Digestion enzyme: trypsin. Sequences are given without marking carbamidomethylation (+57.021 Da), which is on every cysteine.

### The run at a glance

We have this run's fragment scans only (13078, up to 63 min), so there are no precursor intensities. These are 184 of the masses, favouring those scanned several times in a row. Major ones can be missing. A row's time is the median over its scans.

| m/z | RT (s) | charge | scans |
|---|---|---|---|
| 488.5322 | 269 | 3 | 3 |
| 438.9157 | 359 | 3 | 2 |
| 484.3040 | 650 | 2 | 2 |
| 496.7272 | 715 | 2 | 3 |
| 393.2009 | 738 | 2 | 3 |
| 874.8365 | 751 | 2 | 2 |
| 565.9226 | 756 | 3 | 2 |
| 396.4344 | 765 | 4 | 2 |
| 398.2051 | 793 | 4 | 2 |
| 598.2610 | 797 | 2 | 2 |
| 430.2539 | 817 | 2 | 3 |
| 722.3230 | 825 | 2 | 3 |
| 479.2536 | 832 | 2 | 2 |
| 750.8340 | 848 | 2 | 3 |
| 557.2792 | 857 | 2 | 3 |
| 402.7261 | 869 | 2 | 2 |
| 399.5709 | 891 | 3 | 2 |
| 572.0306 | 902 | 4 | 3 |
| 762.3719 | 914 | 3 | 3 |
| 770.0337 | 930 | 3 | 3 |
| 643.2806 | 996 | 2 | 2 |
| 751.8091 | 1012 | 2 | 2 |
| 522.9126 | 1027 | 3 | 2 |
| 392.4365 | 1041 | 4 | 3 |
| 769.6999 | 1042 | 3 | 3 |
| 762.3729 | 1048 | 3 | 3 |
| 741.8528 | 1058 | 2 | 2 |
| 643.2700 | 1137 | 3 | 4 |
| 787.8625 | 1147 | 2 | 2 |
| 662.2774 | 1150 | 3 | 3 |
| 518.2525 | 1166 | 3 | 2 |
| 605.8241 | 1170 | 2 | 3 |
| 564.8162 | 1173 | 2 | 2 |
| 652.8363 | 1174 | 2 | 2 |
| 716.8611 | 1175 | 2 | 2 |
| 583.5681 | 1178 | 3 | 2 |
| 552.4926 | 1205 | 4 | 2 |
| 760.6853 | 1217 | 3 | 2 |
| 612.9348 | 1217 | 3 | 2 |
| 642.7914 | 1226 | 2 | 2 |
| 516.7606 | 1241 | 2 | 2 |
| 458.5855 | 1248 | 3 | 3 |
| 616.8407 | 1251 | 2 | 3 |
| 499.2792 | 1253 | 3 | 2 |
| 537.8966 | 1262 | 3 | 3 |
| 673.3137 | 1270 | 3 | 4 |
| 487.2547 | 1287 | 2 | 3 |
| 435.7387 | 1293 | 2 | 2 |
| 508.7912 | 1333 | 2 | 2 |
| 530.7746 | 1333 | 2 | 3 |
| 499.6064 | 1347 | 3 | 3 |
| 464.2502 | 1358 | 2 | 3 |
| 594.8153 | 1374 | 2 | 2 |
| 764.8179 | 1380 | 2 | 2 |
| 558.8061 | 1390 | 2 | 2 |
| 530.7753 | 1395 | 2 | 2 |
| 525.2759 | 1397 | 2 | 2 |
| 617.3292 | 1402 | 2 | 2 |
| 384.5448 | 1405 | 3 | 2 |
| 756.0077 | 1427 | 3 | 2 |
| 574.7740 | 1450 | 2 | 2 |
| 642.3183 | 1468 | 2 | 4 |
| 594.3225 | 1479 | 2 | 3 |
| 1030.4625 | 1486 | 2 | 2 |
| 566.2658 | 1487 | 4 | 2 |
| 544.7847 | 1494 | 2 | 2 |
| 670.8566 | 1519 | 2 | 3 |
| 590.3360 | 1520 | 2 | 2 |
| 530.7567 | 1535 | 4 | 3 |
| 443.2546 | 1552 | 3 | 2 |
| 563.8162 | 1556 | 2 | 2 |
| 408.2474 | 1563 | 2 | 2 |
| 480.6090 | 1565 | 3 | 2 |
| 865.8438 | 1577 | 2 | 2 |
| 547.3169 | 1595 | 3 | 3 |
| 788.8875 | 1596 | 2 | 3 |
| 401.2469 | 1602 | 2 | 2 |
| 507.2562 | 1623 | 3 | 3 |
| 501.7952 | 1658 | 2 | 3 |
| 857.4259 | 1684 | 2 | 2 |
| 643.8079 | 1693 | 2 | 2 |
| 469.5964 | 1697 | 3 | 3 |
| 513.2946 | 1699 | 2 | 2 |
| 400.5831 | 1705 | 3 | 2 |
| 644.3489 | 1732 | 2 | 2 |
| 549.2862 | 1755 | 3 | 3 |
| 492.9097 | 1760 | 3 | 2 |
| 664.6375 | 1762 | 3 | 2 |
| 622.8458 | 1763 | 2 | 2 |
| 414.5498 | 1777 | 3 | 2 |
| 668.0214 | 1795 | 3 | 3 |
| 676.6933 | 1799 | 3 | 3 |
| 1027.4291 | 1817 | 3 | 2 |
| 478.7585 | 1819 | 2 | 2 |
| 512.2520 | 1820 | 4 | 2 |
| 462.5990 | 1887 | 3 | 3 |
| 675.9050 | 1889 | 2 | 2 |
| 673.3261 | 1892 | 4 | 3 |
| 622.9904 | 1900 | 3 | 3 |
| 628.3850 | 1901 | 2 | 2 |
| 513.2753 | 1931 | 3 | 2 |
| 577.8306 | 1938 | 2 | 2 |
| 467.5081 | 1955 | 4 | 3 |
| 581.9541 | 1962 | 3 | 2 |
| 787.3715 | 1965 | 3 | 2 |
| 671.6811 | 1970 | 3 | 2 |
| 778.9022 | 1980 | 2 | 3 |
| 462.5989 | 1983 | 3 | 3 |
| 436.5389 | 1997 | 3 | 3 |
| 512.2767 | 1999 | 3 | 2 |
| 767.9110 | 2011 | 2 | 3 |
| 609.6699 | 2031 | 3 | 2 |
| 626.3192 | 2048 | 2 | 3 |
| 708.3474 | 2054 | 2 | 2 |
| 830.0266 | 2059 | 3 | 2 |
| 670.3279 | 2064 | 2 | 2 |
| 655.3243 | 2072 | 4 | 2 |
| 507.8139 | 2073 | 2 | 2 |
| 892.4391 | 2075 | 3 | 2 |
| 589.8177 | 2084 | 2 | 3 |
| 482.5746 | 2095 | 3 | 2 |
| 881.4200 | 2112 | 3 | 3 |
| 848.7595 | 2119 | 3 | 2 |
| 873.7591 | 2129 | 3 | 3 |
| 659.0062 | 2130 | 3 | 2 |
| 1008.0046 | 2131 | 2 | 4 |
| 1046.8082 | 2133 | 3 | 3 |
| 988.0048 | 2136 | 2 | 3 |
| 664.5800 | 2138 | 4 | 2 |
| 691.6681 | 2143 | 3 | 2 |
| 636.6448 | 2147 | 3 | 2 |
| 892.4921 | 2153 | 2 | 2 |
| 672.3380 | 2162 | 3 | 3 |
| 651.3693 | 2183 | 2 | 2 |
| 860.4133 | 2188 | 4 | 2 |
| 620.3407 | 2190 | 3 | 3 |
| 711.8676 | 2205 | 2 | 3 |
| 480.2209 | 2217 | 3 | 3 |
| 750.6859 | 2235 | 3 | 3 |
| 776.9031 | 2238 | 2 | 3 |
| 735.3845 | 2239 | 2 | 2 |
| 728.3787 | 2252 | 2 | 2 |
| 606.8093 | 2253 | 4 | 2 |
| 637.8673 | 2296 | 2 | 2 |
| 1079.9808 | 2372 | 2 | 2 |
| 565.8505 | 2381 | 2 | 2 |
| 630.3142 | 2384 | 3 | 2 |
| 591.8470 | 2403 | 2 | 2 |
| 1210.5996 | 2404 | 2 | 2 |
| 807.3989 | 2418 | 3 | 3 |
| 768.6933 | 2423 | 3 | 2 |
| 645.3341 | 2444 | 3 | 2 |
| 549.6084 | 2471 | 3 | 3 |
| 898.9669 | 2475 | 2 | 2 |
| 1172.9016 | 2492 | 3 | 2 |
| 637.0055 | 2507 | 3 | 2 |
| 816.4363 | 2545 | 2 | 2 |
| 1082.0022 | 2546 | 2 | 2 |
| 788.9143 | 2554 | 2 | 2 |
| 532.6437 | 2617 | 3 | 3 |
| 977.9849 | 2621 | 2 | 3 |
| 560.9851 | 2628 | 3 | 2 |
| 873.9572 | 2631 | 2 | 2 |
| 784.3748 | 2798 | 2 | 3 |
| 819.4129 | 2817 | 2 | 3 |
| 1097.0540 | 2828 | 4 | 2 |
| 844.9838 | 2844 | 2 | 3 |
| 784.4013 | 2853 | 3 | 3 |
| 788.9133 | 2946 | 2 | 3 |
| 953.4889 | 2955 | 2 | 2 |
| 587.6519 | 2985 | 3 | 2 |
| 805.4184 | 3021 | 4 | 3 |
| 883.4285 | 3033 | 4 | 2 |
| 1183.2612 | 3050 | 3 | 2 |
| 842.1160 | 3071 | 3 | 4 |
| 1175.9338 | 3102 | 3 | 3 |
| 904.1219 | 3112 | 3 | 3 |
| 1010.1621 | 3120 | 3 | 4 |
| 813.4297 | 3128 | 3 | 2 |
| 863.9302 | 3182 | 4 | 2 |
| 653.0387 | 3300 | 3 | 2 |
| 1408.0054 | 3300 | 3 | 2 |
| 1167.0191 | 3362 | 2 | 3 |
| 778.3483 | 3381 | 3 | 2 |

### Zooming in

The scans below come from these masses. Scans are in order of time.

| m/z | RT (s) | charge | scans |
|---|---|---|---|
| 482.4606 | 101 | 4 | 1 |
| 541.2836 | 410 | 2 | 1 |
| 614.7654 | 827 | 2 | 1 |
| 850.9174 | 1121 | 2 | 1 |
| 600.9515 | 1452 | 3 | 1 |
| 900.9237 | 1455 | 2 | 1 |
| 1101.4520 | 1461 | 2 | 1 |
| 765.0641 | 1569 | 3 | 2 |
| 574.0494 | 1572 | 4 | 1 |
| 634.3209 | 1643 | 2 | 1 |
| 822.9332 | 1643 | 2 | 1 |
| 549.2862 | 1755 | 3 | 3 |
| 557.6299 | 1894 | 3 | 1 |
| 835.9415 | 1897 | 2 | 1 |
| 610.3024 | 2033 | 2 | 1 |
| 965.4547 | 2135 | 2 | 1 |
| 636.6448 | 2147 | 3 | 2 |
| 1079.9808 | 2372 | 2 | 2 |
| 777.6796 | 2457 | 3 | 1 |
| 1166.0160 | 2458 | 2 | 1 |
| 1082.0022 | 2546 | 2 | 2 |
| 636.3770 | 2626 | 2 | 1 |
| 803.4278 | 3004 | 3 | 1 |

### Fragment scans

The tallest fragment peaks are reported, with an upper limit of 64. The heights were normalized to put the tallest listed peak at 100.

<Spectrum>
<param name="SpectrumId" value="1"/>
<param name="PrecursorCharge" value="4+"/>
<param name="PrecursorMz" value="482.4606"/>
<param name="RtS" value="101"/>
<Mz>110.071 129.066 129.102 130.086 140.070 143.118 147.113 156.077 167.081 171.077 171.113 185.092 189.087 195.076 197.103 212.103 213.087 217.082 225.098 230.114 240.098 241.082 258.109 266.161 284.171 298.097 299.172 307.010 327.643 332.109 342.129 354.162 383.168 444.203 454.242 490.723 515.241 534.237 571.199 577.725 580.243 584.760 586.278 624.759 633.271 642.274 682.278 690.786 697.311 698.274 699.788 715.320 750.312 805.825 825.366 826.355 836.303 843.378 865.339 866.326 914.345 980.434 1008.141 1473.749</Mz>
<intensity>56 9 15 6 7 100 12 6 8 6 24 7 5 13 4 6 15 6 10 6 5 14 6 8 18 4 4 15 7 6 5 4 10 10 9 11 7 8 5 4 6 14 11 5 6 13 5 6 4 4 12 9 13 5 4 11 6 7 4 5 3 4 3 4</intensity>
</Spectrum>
Possible identities:
#1 AVQETDDTSHQEAACHK (confidence 99%)
Matched peaks:
  147.113 y1
  284.171 y2
  444.203 y3
  515.241 y4
  586.278 y5
  715.320 y6
  843.378 y7
  980.434 y8
  490.723 y8(2+)
  534.237 y9(2+)
  584.760 y10(2+)
  642.274 y11(2+)
  699.788 y12(2+)
  750.312 y13(2+)
  171.113 b2
  299.172 b3
  129.102 y1-18
  130.086 y1-17
  266.161 y2-18
  697.311 y6-18
  825.366 y7-18
  826.355 y7-17
  633.271 y11-18(2+)
  690.786 y12-18(2+)
  805.825 y14-18(2+)
  143.118 a2
  171.077 TS-18 internal
  189.087 TS internal
  197.103 SH-28 internal
  217.082 TD internal
  225.098 SH internal
  230.114 QE-28 internal
  240.098 QE-18 internal
  258.109 QE internal
  298.097 CH internal
  332.109 TDD internal
  110.071 H immonium

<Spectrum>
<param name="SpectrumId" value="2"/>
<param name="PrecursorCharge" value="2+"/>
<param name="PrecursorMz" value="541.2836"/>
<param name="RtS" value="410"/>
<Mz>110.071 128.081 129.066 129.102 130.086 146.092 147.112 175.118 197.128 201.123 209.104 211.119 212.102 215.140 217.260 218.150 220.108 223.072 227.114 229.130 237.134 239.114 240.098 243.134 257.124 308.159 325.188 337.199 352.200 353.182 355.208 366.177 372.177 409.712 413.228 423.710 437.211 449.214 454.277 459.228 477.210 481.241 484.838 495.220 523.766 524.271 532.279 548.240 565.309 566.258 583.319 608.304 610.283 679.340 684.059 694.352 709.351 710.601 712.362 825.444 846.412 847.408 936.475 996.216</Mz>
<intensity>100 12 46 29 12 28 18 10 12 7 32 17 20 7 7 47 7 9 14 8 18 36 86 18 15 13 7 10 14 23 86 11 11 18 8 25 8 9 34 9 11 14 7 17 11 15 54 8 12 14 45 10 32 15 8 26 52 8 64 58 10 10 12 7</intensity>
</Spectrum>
Possible identities:
#1 QQLEEVHAK (confidence 99%)
Matched peaks:
  147.112 y1
  218.150 y2
  355.208 y3
  454.277 y4
  583.319 y5
  712.362 y6
  825.444 y7
  413.228 y7(2+)
  257.124 b2
  129.102 y1-18
  130.086 y1-17
  201.123 y2-17
  337.199 y3-18
  565.309 y5-18
  694.352 y6-18
  936.475 y8-17
  239.114 b2-18
  240.098 b2-17
  352.200 b3-18
  353.182 b3-17
  481.241 b4-18
  610.283 b5-18
  709.351 b6-18
  846.412 b7-18
  423.710 b7-18(2+)
  459.228 b8-18(2+)
  229.130 a2
  532.279 precursor-18(2+)
  209.104 HA internal
  215.140 LE-28 internal
  237.134 VH internal
  243.134 LE internal
  366.177 EVH internal
  372.177 LEE internal
  437.211 EVHA internal
  495.220 EEVH internal
  110.071 H immonium
  847.408 b7-18 iso1

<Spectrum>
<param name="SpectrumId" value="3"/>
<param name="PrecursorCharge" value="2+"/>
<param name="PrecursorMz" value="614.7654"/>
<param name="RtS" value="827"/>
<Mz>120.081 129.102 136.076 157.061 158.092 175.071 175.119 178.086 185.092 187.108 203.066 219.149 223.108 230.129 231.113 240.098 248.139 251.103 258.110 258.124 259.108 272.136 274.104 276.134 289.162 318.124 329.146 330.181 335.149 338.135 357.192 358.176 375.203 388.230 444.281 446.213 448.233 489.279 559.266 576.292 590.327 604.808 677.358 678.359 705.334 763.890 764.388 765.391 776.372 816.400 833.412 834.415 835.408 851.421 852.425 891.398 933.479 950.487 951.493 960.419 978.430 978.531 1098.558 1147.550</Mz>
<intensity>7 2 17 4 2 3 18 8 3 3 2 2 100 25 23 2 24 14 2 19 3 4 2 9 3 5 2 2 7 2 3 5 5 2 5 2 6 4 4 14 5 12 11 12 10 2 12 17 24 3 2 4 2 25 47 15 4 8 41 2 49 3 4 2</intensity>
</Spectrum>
Possible identities:
#1 SYSDAEQLCR (confidence 99%)
Matched peaks:
  175.119 y1
  335.149 y2
  448.233 y3
  576.292 y4
  705.334 y5
  776.372 y6
  891.398 y7
  978.430 y8
  251.103 b2
  338.135 b3
  158.092 y1-17
  318.124 y2-17
  559.266 y4-17
  960.419 y8-18
  223.108 a2
  175.071 SD-28 internal
  203.066 SD internal
  240.098 EQ-18 internal
  258.110 EQ internal
  274.104 SDA internal
  329.146 AEQ internal
  136.076 Y immonium
Probable co-eluting peptide: QFVSSSTTVNR (2+), giving b2 276.134, y2 289.162, b3 375.203, y3 388.230, y4 489.279, y5 590.327, y6 677.358, y7 764.388, y8 851.421, y9 950.487

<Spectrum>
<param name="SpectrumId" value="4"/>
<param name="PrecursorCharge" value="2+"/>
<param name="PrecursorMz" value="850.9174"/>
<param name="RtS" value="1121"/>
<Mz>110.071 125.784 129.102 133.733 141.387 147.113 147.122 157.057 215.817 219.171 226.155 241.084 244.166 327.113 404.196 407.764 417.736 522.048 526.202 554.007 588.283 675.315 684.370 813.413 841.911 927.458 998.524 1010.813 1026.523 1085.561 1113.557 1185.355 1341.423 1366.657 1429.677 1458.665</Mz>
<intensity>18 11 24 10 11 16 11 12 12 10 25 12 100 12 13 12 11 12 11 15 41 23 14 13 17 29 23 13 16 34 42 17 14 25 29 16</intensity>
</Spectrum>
Possible identities:
#1 ARDEVLENVSPSCPK (confidence 99%)
Matched peaks:
  147.113 y1
  244.166 y2
  404.196 y3
  588.283 y5
  675.315 y6
  684.370 b6
  813.413 b7
  927.458 b8
  1026.523 b9
  1113.557 b10
  129.102 y1-18
  226.155 y2-18
  998.524 a9
  1085.561 a10
  841.911 precursor-18(2+)

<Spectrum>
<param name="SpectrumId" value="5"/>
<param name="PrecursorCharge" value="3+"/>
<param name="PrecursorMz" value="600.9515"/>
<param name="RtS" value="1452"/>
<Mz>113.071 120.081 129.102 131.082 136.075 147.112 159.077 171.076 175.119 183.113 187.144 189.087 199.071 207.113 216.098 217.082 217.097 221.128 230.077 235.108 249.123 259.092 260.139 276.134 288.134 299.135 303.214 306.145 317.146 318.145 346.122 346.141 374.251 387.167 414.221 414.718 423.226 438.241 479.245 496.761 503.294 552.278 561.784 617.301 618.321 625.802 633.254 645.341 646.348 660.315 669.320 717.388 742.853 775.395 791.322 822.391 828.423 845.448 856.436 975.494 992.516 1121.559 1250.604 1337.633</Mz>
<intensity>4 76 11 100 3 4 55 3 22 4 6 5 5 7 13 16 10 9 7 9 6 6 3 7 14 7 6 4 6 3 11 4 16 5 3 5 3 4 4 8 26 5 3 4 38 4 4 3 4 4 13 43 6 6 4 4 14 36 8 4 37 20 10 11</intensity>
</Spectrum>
Possible identities:
#1 SAGTFSEEFQVDEAKR (confidence 99%)
Matched peaks:
  175.119 y1
  303.214 y2
  374.251 y3
  503.294 y4
  618.321 y5
  717.388 y6
  845.448 y7
  423.226 y7(2+)
  992.516 y8
  496.761 y8(2+)
  1121.559 y9
  1250.604 y10
  625.802 y10(2+)
  1337.633 y11
  669.320 y11(2+)
  742.853 y12(2+)
  159.077 b2
  216.098 b3
  317.146 b4
  828.423 y7-17
  414.221 y7-18(2+)
  414.718 y7-17(2+)
  975.494 y8-17
  552.278 y9-18(2+)
  660.315 y11-18(2+)
  299.135 b4-18
  791.322 b8-18
  131.082 a2
  189.087 SE-28 internal
  199.071 SE-18 internal
  207.113 FS-28 internal
  217.082 SE internal
  217.097 FS-18 internal
  221.128 TF-28 internal
  235.108 FS internal
  249.123 TF internal
  259.092 EE internal
  276.134 FQ internal
  288.134 GTF-18 internal
  306.145 GTF internal
  346.122 SEE internal
  120.081 F immonium

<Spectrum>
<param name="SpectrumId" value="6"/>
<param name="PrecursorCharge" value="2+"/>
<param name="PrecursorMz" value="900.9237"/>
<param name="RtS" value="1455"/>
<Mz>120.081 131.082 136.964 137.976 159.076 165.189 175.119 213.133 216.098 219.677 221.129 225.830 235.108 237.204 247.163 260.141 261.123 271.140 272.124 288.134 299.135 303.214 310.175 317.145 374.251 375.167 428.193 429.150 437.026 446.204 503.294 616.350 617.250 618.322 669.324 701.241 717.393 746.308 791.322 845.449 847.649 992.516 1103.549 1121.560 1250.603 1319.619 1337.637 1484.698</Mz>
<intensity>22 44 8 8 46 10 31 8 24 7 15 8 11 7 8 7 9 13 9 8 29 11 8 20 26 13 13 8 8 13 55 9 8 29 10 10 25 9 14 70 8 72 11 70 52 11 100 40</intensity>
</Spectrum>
The same neutral mass as scan 5, at another charge and at about the same time. The peaks in common include that scan's y5, y6, y7, y8, y9, y10, y11 and y11(2+).
Possible identities:
#1 SAGTFSEEFQVDEAKR (confidence 99%)
Matched peaks:
  175.119 y1
  303.214 y2
  374.251 y3
  503.294 y4
  618.322 y5
  717.393 y6
  845.449 y7
  992.516 y8
  1121.560 y9
  1250.603 y10
  1337.637 y11
  669.324 y11(2+)
  1484.698 y12
  159.076 b2
  216.098 b3
  317.145 b4
  1103.549 y9-18
  1319.619 y11-18
  299.135 b4-18
  446.204 b5-18
  791.322 b8-18
  131.082 a2
  235.108 FS internal
  120.081 F immonium

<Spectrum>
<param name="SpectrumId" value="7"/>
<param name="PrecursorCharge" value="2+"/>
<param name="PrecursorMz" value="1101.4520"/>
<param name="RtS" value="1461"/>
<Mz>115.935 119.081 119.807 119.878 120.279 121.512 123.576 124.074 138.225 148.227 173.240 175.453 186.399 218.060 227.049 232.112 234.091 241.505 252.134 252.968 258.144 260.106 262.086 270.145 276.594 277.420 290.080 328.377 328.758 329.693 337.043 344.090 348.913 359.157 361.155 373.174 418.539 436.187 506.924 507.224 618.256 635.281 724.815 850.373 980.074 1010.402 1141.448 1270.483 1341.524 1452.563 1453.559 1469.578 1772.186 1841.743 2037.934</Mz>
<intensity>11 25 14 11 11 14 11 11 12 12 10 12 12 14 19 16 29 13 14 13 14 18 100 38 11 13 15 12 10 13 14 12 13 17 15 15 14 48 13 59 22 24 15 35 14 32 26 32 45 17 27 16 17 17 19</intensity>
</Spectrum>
Possible identities:
#1 TCVGSDLQAEMCNTQACEK (confidence 99%)
Matched peaks:
  436.187 y3
  507.224 y4
  635.281 y5
  850.373 y7
  1010.402 y8
  1141.448 y9
  1270.483 y10
  1341.524 y11
  1469.578 y12
  1841.743 y16
  262.086 b2
  361.155 b3
  258.144 y2-18
  618.256 y5-17
  1452.563 y12-17
  234.091 a2
  232.112 CV-28 internal
  260.106 CV internal
  290.080 CE internal
  359.157 VGSD internal
  373.174 GSDL internal
  1453.559 y12-17 iso1

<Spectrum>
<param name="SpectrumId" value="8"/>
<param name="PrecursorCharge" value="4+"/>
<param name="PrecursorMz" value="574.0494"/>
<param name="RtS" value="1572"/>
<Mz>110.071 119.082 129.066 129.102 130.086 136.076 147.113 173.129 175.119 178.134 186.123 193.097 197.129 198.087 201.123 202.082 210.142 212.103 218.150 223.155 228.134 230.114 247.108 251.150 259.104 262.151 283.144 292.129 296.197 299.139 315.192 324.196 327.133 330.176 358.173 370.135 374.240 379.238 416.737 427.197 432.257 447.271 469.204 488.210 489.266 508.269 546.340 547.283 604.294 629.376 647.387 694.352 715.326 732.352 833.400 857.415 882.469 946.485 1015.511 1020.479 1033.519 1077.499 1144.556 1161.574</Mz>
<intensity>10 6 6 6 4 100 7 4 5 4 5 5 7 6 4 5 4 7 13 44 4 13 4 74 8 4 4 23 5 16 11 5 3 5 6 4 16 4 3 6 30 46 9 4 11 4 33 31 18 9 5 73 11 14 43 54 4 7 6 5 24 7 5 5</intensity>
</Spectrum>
Possible identities:
#1 HIPVVTQGSNVQSLTQDDGVAK (confidence 99%)
Matched peaks:
  147.113 y1
  218.150 y2
  374.240 y4
  489.266 y5
  604.294 y6
  732.352 y7
  833.400 y8
  946.485 y9
  1033.519 y10
  1161.574 y11
  251.150 b2
  447.271 b4
  546.340 b5
  647.387 b6
  324.196 b6(2+)
  416.737 b8(2+)
  129.102 y1-18
  130.086 y1-17
  201.123 y2-17
  715.326 y7-17
  1015.511 y10-18
  1144.556 y11-17
  629.376 b6-18
  315.192 b6-18(2+)
  508.269 b10-18(2+)
  223.155 a2
  197.129 PV internal
  202.082 SN internal
  212.103 TQ-18 internal
  228.134 VQ internal
  230.114 TQ internal
  259.104 GSN internal
  296.197 PVV internal
  358.173 GSNV internal
  110.071 H immonium
Probable co-eluting peptide: AGYYFDGISR (2+), giving b2 129.066, y1 175.119, y2 262.151, b3 292.129, y4 432.257, y5 547.283, y6 694.352, y7 857.415, y8 1020.479, y9 1077.499

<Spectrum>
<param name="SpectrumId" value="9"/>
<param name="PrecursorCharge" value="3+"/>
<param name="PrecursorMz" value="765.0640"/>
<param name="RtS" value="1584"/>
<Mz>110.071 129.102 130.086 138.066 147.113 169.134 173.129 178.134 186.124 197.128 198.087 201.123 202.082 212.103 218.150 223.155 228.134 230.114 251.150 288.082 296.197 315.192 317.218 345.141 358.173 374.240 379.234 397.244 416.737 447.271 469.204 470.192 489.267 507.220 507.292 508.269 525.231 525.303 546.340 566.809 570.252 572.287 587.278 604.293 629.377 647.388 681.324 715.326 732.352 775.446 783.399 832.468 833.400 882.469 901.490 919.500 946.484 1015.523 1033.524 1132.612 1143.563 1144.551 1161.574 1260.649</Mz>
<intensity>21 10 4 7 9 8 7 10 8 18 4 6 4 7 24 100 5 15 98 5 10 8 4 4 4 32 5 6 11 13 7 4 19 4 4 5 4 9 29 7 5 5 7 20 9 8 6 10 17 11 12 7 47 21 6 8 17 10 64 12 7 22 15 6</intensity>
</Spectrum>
The same neutral mass as scan 8, at another charge and at about the same time. Shared peaks include scan 8's y2, y4, y5, y6, y7, y8, y9 and y11.
Possible identities:
#1 HIPVVTQGSNVQSLTQDDGVAK (confidence 99%)
Matched peaks:
  147.113 y1
  218.150 y2
  317.218 y3
  374.240 y4
  489.267 y5
  604.293 y6
  732.352 y7
  833.400 y8
  946.484 y9
  1161.574 y11
  251.150 b2
  447.271 b4
  546.340 b5
  647.388 b6
  775.446 b7
  832.468 b8
  416.737 b8(2+)
  919.500 b9
  1132.612 b11
  566.809 b11(2+)
  129.102 y1-18
  130.086 y1-17
  201.123 y2-17
  715.326 y7-17
  1143.563 y11-18
  1144.551 y11-17
  572.287 y11-18(2+)
  629.377 b6-18
  315.192 b6-18(2+)
  901.490 b9-18
  1015.523 b10-18
  508.269 b10-18(2+)
  223.155 a2
  169.134 PV-28 internal
  197.128 PV internal
  202.082 SN internal
  212.103 TQ-18 internal
  228.134 VQ internal
  230.114 TQ internal
  288.082 DDG internal
  296.197 PVV internal
  345.141 TQD internal
  358.173 GSNV internal
  397.244 PVVT internal
  525.303 PVVTQ internal
  110.071 H immonium

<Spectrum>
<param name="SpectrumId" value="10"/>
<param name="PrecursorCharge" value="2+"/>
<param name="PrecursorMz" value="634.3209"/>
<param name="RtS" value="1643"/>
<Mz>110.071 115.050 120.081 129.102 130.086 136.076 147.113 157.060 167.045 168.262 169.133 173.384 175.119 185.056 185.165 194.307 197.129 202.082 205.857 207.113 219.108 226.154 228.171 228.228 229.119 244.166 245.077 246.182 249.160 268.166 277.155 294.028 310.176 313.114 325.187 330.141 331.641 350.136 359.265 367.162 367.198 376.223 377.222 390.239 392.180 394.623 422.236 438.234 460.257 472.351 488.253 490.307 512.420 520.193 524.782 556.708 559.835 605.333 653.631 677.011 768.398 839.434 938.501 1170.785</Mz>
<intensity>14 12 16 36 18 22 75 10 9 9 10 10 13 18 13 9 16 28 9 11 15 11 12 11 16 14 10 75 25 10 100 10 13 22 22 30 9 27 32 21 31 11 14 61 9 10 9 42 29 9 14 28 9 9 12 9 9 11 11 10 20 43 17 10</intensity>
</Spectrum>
Possible identities:
#1 SNQVAYDLMVK (confidence 99%)
Matched peaks:
  147.113 y1
  246.182 y2
  377.222 y3
  490.307 y4
  605.333 y5
  768.398 y6
  839.434 y7
  938.501 y8
  202.082 b2
  330.141 b3
  129.102 y1-18
  130.086 y1-17
  228.171 y2-18
  524.782 y9-18(2+)
  185.056 b2-17
  313.114 b3-17
  350.136 AYD internal
  392.180 YDL internal
  136.076 Y immonium

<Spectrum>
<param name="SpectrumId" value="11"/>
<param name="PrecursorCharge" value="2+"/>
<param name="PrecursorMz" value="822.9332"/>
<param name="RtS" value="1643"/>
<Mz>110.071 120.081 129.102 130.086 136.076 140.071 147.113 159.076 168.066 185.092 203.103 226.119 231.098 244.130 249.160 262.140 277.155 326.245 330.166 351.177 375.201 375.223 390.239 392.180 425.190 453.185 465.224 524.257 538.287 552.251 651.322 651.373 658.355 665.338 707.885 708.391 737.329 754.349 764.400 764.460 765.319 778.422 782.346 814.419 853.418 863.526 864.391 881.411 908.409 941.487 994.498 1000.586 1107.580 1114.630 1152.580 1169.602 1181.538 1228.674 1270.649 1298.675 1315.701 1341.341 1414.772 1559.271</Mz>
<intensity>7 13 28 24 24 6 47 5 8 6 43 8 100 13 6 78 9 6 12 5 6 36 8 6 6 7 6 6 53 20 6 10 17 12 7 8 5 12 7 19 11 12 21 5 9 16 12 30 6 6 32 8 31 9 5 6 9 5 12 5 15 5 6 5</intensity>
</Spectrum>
Possible identities:
#1 TEVSNNHVLIYLDK (confidence 99%)
Matched peaks:
  147.113 y1
  262.140 y2
  375.223 y3
  538.287 y4
  651.373 y5
  764.460 y6
  863.526 y7
  1000.586 y8
  1114.630 y9
  1228.674 y10
  1315.701 y11
  658.355 y11(2+)
  1414.772 y12
  707.885 y12(2+)
  231.098 b2
  330.166 b3
  782.346 b7
  881.411 b8
  994.498 b9
  1107.580 b10
  1270.649 b11
  129.102 y1-18
  130.086 y1-17
  244.130 y2-18
  1298.675 y11-17
  765.319 b7-17
  864.391 b8-17
  203.103 a2
  754.349 a7
  853.418 a8
  814.419 precursor-17(2+)
  249.160 IY-28 internal
  277.155 IY internal
  326.245 VLI internal
  351.177 NHV internal
  390.239 LIY internal
  392.180 YLD internal
  453.185 SNNH internal
  465.224 NNHV internal
  110.071 H immonium
  136.076 Y immonium
  708.391 y12(2+) iso1

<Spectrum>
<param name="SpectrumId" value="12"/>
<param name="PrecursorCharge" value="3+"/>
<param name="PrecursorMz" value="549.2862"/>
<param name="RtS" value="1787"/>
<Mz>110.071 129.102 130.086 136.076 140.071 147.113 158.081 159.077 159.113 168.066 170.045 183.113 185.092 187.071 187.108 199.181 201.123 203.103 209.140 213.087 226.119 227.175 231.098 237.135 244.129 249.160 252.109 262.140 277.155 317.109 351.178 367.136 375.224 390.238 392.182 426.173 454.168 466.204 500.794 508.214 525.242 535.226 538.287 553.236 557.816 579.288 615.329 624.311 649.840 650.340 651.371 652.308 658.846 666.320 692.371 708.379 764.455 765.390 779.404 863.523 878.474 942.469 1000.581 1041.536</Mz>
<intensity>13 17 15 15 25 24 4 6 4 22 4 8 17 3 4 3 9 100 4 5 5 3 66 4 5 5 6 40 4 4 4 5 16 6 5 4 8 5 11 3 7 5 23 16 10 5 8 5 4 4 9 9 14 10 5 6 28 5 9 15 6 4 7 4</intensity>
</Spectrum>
Compared with scan 11, the neutral mass is about 0.98 Da heavier. Recurring here: that scan's y1, y2, y3, y4, y5, y6, y7 and y8. Shifted by that mass, divided by the ion's charge: scan 11's y11(2+) to 658.846, y12(2+) to 708.379.
Possible identities:
#1 TEVSN[Deamidated]NHVLIYLDK (confidence 90%)
#2 TEVSNN[Deamidated]HVLIYLDK (confidence 10%)
Matched peaks, assuming the first:
  147.113 y1
  262.140 y2
  375.224 y3
  538.287 y4
  651.371 y5
  764.455 y6
  863.523 y7
  1000.581 y8
  500.794 y8(2+)
  557.816 y9(2+)
  615.329 y10(2+)
  658.846 y11(2+)
  708.379 y12(2+)
  231.098 b2
  129.102 y1-18
  130.086 y1-17
  244.129 y2-18
  649.840 y11-18(2+)
  213.087 b2-18
  203.103 a2
  159.113 VS-28 internal
  187.108 VS internal
  199.181 LI-28 internal
  209.140 HV-28 internal
  227.175 LI internal
  237.135 HV internal
  249.160 IY-28 internal
  252.109 NH internal
  277.155 IY internal
  317.109 SN[Deamidated]N internal
  351.178 NHV internal
  367.136 N[Deamidated]NH internal
  390.238 LIY internal
  392.182 YLD internal
  454.168 SN[Deamidated]NH internal
  466.204 N[Deamidated]NHV internal
  110.071 H immonium
  136.076 Y immonium
  650.340 y11-18(2+) iso1

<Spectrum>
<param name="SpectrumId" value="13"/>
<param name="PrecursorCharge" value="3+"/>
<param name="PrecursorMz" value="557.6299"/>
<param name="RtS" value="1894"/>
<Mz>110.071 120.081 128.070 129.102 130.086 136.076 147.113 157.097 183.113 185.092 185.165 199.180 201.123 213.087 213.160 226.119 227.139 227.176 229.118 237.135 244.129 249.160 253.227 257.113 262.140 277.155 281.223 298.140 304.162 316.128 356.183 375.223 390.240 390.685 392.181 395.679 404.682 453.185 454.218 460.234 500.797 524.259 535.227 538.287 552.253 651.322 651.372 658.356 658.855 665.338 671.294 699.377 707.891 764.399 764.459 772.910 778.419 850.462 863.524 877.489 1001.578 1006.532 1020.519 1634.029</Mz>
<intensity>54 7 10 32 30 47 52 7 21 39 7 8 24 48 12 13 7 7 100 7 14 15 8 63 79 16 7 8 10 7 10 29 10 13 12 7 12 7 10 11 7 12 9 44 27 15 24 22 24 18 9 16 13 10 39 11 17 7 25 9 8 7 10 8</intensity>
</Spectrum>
Against scan 11, the neutral mass is about 26.02 Da heavier. Shared peaks include that scan's y2, y3, y4, y5, y6, y7, y11(2+) and y12(2+). Shifted by that mass: that scan's b2 to 257.113, b3 to 356.183, b9 to 1020.519.
Possible identities:
#1 [Delta:H(2)C(2)]-TEVSNNHVLIYLDK (confidence 85%)
Matched peaks:
  147.113 y1
  262.140 y2
  375.223 y3
  538.287 y4
  651.372 y5
  764.459 y6
  863.524 y7
  500.797 y8(2+)
  658.356 y11(2+)
  707.891 y12(2+)
  128.070 b1
  257.113 b2
  356.183 b3
  671.294 b6
  404.682 b7(2+)
  454.218 b8(2+)
  1020.519 b9
  129.102 y1-18
  130.086 y1-17
  244.129 y2-18
  699.377 y12-17(2+)
  395.679 b7-18(2+)
  229.118 a2
  185.165 VL-28 internal
  199.180 LI-28 internal
  213.160 VL internal
  227.176 LI internal
  237.135 HV internal
  249.160 IY-28 internal
  277.155 IY internal
  316.128 SNN internal
  390.240 LIY internal
  392.181 YLD internal
  453.185 SNNH internal
  110.071 H immonium
  136.076 Y immonium
  658.855 y11(2+) iso1

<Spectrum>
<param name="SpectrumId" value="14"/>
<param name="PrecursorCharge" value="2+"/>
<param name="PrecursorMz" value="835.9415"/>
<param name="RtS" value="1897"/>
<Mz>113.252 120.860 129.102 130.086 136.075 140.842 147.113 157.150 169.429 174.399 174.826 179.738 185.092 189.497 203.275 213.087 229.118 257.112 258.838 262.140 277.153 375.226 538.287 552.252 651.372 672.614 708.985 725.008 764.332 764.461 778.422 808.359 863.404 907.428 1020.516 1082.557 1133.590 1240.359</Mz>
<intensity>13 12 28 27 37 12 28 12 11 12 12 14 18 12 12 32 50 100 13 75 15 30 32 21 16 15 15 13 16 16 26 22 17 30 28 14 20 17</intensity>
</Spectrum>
The same neutral mass as scan 13, in a different charge state and at about the same time. Recurring here: scan 13's b2, b9, y1, y2, y3, y4, y5 and y6.
Possible identities:
#1 [Delta:H(2)C(2)]-TEVSNNHVLIYLDK (confidence 80%)
Matched peaks:
  147.113 y1
  262.140 y2
  375.226 y3
  538.287 y4
  651.372 y5
  764.461 y6
  257.112 b2
  808.359 b7
  907.428 b8
  1020.516 b9
  1133.590 b10
  129.102 y1-18
  130.086 y1-17
  229.118 a2
  277.153 IY internal
  136.075 Y immonium

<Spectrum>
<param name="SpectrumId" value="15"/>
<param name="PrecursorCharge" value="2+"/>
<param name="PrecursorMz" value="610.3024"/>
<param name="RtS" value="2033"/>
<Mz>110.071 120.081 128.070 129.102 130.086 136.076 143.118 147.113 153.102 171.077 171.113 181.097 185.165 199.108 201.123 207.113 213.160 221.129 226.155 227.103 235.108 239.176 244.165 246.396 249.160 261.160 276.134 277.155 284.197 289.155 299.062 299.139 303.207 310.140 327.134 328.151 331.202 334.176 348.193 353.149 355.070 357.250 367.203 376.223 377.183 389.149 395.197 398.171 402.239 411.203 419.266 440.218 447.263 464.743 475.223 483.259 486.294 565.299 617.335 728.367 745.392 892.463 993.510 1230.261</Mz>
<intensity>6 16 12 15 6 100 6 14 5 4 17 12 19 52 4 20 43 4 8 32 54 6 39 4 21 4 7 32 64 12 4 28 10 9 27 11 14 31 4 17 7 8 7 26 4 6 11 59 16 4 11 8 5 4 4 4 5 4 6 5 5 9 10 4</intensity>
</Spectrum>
Possible identities:
#1 [Delta:H(2)C(2)]-EATFQMELPK (confidence 80%)
Matched peaks:
  147.113 y1
  244.165 y2
  357.250 y3
  486.294 y4
  617.335 y5
  745.392 y6
  892.463 y7
  993.510 y8
  227.103 b2
  328.151 b3
  475.223 b4
  129.102 y1-18
  130.086 y1-17
  226.155 y2-18
  728.367 y6-17
  310.140 b3-18
  128.070 a1
  199.108 a2
  377.183 TFQ internal
  389.149 QME internal
  120.081 F immonium

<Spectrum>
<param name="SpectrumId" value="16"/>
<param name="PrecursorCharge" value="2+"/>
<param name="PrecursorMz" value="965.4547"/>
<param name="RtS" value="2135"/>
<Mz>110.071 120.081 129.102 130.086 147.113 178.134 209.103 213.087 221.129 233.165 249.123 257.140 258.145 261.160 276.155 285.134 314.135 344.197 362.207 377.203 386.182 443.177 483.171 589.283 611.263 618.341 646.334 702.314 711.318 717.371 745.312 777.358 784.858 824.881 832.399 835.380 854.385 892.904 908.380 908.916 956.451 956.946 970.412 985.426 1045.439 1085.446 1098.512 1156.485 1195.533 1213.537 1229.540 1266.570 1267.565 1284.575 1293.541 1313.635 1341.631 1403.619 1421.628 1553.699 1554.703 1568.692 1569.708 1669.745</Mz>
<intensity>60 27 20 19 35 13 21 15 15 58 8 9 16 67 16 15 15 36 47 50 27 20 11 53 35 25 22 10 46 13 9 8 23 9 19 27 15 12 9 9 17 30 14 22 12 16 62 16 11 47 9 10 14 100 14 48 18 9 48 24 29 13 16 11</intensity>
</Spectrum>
Possible identities:
#1 LFTFHADICTLPDTEK plus a sodium ion in place of a proton (+21.982 Da), site not determined (confidence 90%)
Matched peaks:
  147.113 y1
  276.155 y2
  377.203 y3
  611.263 y5
  985.426 y8
  1098.512 y9
  1213.537 y10
  1284.575 y11
  1421.628 y12
  711.318 y12(2+)
  1568.692 y13
  784.858 y13(2+)
  1669.745 y14
  835.380 y14(2+)
  908.916 y15(2+)
  261.160 b2
  362.207 b3
  646.334 b5
  717.371 b6
  832.399 b7
  1553.699 b13
  777.358 b13(2+)
  129.102 y1-18
  130.086 y1-17
  258.145 y2-18
  1195.533 y10-18
  1266.570 y11-18
  1403.619 y12-18
  702.314 y12-18(2+)
  344.197 b3-18
  233.165 a2
  618.341 a5
  956.451 precursor-18(2+)
  956.946 precursor-17(2+)
  209.103 HA internal
  221.129 FT-28 internal
  249.123 FT internal
  257.140 FH-28 internal
  285.134 FH internal
  386.182 TFH internal
  110.071 H immonium
  120.081 F immonium
  1267.565 y11-18 iso1
  1554.703 b13 iso1

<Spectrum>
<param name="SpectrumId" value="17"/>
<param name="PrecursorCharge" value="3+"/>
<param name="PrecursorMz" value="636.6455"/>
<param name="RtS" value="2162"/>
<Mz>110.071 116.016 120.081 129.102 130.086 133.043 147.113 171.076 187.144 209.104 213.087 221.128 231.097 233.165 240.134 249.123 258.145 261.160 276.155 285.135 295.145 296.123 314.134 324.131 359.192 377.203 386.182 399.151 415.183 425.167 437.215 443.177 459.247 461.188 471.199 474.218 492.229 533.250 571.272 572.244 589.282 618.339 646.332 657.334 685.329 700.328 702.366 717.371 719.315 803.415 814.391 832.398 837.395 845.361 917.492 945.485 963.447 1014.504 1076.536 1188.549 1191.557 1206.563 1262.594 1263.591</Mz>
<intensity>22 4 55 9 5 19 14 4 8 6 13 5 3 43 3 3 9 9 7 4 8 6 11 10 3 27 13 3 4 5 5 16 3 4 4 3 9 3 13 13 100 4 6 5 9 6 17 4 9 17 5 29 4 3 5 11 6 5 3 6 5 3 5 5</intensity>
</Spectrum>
Compared with scan 16, the neutral mass is about 21.98 Da lighter. The peaks in common include that scan's b2, b5, b6, b7, y1, y2 and y3. Shifted by that mass: scan 16's y5 to 589.282, y8 to 963.447, y9 to 1076.536, y10 to 1191.557, y11 to 1262.594.
Possible identities:
#1 LFTFHADICTLPDTEK (confidence 99%)
Matched peaks:
  147.113 y1
  276.155 y2
  377.203 y3
  492.229 y4
  589.282 y5
  295.145 y5(2+)
  702.366 y6
  803.415 y7
  963.447 y8
  1076.536 y9
  1191.557 y10
  1262.594 y11
  700.328 y12(2+)
  261.160 b2
  646.332 b5
  717.371 b6
  359.192 b6(2+)
  832.398 b7
  945.485 b8
  1206.563 b10
  129.102 y1-18
  130.086 y1-17
  258.145 y2-18
  474.218 y4-18
  571.272 y5-18
  814.391 b7-18
  1188.549 b10-18
  233.165 a2
  618.339 a5
  917.492 a8
  209.104 HA internal
  213.087 PD internal
  221.128 FT-28 internal
  231.097 TE internal
  249.123 FT internal
  285.135 FH internal
  296.123 PDT-18 internal
  314.134 PDT internal
  324.131 HAD internal
  386.182 TFH internal
  437.215 HADI internal
  443.177 PDTE internal
  471.199 FHAD internal
  533.250 FTFH internal
  110.071 H immonium
  120.081 F immonium
  133.043 C(cam) immonium
  1263.591 y11 iso1

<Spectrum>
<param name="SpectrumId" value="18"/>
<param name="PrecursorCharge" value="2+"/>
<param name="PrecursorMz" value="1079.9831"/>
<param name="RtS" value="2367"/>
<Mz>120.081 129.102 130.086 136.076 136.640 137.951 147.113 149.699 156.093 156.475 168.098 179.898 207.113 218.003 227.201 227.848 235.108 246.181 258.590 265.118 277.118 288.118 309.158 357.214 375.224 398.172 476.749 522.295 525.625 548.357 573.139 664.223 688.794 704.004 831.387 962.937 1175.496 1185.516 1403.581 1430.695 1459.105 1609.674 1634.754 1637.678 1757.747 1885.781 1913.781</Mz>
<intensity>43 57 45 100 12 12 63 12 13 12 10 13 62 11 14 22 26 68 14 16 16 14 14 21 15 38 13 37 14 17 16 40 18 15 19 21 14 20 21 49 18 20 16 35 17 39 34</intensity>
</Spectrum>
Possible identities:
#1 AYYEDSPQQVFSAEFEVK plus a sodium ion in place of a proton (+21.982 Da), site not determined (confidence 40%)
Matched peaks:
  147.113 y1
  246.181 y2
  375.224 y3
  522.295 y4
  831.387 y7
  1430.695 y12
  962.937 y16(2+)
  235.108 b2
  398.172 b3
  1637.678 b14
  1913.781 b16
  129.102 y1-18
  130.086 y1-17
  357.214 y3-18
  207.113 a2
  1609.674 a14
  1885.781 a16
  277.118 FE internal
  120.081 F immonium
  136.076 Y immonium

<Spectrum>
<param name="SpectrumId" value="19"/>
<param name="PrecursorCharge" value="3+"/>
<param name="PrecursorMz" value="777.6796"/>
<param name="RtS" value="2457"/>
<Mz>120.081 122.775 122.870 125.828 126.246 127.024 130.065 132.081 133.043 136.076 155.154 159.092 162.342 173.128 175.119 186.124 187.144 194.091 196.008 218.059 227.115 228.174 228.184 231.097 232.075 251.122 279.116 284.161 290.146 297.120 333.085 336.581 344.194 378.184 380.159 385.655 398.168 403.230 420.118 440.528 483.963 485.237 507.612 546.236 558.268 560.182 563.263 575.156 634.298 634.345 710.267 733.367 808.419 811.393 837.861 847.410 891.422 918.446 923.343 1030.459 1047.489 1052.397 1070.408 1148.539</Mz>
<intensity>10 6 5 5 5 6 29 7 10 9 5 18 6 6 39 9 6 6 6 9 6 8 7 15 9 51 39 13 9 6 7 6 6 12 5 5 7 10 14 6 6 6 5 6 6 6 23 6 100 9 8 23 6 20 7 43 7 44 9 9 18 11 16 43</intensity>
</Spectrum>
Possible identities:
#1 MFVCGDSWSITEANVACIDR (confidence 99%)
Matched peaks:
  175.119 y1
  290.146 y2
  403.230 y3
  563.263 y4
  634.298 y5
  733.367 y6
  847.410 y7
  918.446 y8
  1047.489 y9
  1148.539 y10
  811.393 y14(2+)
  279.116 b2
  378.184 b3
  710.267 b6
  1070.408 b9
  546.236 y4-17
  1030.459 y9-17
  1052.397 b9-18
  251.122 a2
  218.059 CG internal
  231.097 TE internal
  232.075 AC internal
  333.085 CGD internal
  420.118 CGDS internal
  120.081 F immonium
  133.043 C(cam) immonium
  159.092 W immonium

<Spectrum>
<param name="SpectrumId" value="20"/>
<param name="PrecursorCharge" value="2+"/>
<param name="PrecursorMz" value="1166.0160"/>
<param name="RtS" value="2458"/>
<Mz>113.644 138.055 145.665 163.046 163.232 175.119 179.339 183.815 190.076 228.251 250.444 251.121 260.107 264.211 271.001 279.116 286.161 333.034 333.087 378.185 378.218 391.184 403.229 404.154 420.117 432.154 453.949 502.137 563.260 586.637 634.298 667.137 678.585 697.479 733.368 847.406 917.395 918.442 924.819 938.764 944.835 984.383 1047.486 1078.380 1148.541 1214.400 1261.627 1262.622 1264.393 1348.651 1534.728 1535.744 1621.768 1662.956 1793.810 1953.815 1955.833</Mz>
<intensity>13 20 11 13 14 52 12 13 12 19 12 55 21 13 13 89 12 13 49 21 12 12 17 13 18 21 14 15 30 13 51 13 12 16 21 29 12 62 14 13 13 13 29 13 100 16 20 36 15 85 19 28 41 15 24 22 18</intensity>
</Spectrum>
The same neutral mass as scan 19, at another charge and at about the same time. Shared peaks include that scan's y3, y4, y5, y6, y7, y8, y9 and y10.
Possible identities:
#1 MFVCGDSWSITEANVACIDR (confidence 99%)
Matched peaks:
  175.119 y1
  403.229 y3
  563.260 y4
  634.298 y5
  733.368 y6
  847.406 y7
  918.442 y8
  1047.486 y9
  1148.541 y10
  1261.627 y11
  1348.651 y12
  1534.728 y13
  1621.768 y14
  1793.810 y16
  279.116 b2
  378.185 b3
  251.121 a2
  260.107 VC internal
  333.087 CGD internal
  420.117 CGDS internal
  432.154 VCGD internal
  1535.744 y13 iso1

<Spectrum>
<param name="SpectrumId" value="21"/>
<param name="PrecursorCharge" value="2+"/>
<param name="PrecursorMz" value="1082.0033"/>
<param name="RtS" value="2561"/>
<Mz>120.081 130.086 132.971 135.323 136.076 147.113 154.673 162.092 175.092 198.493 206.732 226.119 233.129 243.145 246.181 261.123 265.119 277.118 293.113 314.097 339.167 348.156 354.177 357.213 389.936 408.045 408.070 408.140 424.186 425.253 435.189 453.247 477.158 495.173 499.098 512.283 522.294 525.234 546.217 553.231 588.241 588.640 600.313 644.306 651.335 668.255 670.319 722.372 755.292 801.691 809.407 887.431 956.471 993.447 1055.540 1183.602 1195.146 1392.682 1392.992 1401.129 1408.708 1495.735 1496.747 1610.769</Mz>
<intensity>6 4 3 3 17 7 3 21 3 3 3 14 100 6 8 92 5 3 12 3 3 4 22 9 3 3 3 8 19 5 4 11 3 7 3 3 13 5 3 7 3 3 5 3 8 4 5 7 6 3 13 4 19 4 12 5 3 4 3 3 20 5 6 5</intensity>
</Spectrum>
Possible identities:
#1 [Delta:H(2)C(2)]-AYYEDSPQQVFSAEFEVK (confidence 85%)
Matched peaks:
  147.113 y1
  246.181 y2
  522.294 y4
  651.335 y5
  722.372 y6
  809.407 y7
  956.471 y8
  1055.540 y9
  1183.602 y10
  1408.708 y12
  1495.735 y13
  1610.769 y14
  261.123 b2
  424.186 b3
  553.231 b4
  668.255 b5
  755.292 b6
  130.086 y1-17
  357.213 y3-18
  233.129 a2
  525.234 a4
  226.119 PQ internal
  265.119 YE-28 internal
  277.118 EF internal
  293.113 YE internal
  348.156 AEF internal
  354.177 PQQ internal
  408.140 YED internal
  435.189 FSAE internal
  453.247 PQQV internal
  495.173 YEDS internal
  600.313 PQQVF internal
  120.081 F immonium
  136.076 Y immonium
  1496.747 y13 iso1

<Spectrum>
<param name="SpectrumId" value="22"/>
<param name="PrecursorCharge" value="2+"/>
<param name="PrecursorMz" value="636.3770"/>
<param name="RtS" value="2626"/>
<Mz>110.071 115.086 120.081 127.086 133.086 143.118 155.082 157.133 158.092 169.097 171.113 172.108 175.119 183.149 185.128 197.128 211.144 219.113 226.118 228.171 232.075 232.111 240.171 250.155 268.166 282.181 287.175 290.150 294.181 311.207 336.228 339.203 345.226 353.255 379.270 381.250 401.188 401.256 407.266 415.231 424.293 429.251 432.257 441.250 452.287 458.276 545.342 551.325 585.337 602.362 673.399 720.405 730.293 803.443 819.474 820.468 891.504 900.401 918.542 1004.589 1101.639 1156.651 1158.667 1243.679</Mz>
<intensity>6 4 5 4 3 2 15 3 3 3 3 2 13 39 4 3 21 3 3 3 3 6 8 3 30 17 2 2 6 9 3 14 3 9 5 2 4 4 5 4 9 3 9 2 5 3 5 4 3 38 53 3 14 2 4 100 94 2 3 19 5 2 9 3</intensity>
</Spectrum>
Possible identities:
#1 LGPLAFAGLSGLR (confidence 99%)
Matched peaks:
  175.119 y1
  345.226 y3
  432.257 y4
  545.342 y5
  602.362 y6
  673.399 y7
  820.468 y8
  891.504 y9
  1004.589 y10
  1101.639 y11
  551.325 y11(2+)
  1158.667 y12
  171.113 b2
  268.166 b3
  381.250 b4
  452.287 b5
  158.092 y1-17
  415.231 y4-17
  585.337 y6-17
  803.443 y8-17
  250.155 b3-18
  143.118 a2
  240.171 a3
  353.255 a4
  424.293 a5
  127.086 GP-28 internal
  155.082 GP internal
  157.133 LA-28 internal
  183.149 PL-28 internal
  185.128 LA internal
  211.144 PL internal
  219.113 AF internal
  282.181 PLA internal
  290.150 AFA internal
  339.203 GPLA internal
  429.251 PLAF internal
  120.081 F immonium
Probable co-eluting peptide: SCRPNDVACVLDPVHTISHTVVSLPTFR (5+), giving y6 720.405, b6 730.293, y7 819.474, b8 900.401, y8 918.542, y10 1156.651, y11 1243.679

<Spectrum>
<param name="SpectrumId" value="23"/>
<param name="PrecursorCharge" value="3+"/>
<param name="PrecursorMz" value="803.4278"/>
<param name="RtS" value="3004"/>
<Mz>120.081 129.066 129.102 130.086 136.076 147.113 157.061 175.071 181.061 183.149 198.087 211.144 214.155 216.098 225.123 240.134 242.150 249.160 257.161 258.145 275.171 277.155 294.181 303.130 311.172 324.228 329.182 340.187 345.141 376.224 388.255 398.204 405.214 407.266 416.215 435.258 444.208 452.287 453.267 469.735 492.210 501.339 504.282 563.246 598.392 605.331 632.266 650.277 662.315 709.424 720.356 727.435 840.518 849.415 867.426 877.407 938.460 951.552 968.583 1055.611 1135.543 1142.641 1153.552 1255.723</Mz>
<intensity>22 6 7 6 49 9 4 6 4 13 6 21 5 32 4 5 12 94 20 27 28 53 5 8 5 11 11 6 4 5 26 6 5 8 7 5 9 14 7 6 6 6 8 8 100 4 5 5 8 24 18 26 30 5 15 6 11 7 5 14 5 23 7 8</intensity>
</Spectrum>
Possible identities:
#1 YIVGATDFASQLSSQIEPLIQK (confidence 99%)
Matched peaks:
  147.113 y1
  275.171 y2
  388.255 y3
  501.339 y4
  598.392 y5
  727.435 y6
  840.518 y7
  968.583 y8
  1055.611 y9
  1142.641 y10
  1255.723 y11
  277.155 b2
  376.224 b3
  504.282 b5
  605.331 b6
  720.356 b7
  867.426 b8
  938.460 b9
  1153.552 b11
  129.102 y1-18
  130.086 y1-17
  257.161 y2-18
  258.145 y2-17
  709.424 y6-18
  951.552 y8-17
  849.415 b8-18
  1135.543 b11-18
  249.160 a2
  129.066 GA internal
  157.061 SS-18 internal
  175.071 SS internal
  183.149 PL-28 internal
  198.087 SQ-18 internal
  211.144 PL internal
  214.155 QL-28 internal
  216.098 SQ internal
  242.150 QL internal
  303.130 SSQ internal
  311.172 SQL-18 internal
  324.228 PLI internal
  329.182 SQL internal
  340.187 IEP internal
  345.141 GATD internal
  416.215 SQLS internal
  452.287 PLIQ internal
  120.081 F immonium
  136.076 Y immonium

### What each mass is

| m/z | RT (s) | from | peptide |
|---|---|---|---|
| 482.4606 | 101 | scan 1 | AVQETDDTSHQEAACHK |
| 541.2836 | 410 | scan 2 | QQLEEVHAK |
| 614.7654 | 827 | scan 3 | SYSDAEQLCR |
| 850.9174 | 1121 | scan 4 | ARDEVLENVSPSCPK |
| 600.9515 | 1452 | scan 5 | SAGTFSEEFQVDEAKR |
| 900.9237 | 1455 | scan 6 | SAGTFSEEFQVDEAKR |
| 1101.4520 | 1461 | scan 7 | TCVGSDLQAEMCNTQACEK |
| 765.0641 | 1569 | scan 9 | HIPVVTQGSNVQSLTQDDGVAK |
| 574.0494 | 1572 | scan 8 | HIPVVTQGSNVQSLTQDDGVAK |
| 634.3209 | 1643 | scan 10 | SNQVAYDLMVK |
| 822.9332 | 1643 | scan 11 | TEVSNNHVLIYLDK |
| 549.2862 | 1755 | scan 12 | TEVSN[Deamidated]NHVLIYLDK (site uncertain) |
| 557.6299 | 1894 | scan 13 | [Delta:H(2)C(2)]-TEVSNNHVLIYLDK |
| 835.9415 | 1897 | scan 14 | [Delta:H(2)C(2)]-TEVSNNHVLIYLDK (uncertain) |
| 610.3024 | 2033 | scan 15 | [Delta:H(2)C(2)]-EATFQMELPK (uncertain) |
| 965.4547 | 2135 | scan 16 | LFTFHADICTLPDTEK plus a sodium ion in place of a proton (+21.982 Da), site not determined |
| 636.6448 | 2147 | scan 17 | LFTFHADICTLPDTEK |
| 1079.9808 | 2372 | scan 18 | AYYEDSPQQVFSAEFEVK and a sodium ion in place of a proton (+21.982 Da), position not fixed by the fragments (only a guess) |
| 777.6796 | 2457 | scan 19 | MFVCGDSWSITEANVACIDR |
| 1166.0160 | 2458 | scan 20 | MFVCGDSWSITEANVACIDR |
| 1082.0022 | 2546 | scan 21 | [Delta:H(2)C(2)]-AYYEDSPQQVFSAEFEVK |
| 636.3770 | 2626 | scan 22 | LGPLAFAGLSGLR |
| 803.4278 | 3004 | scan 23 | YIVGATDFASQLSSQIEPLIQK |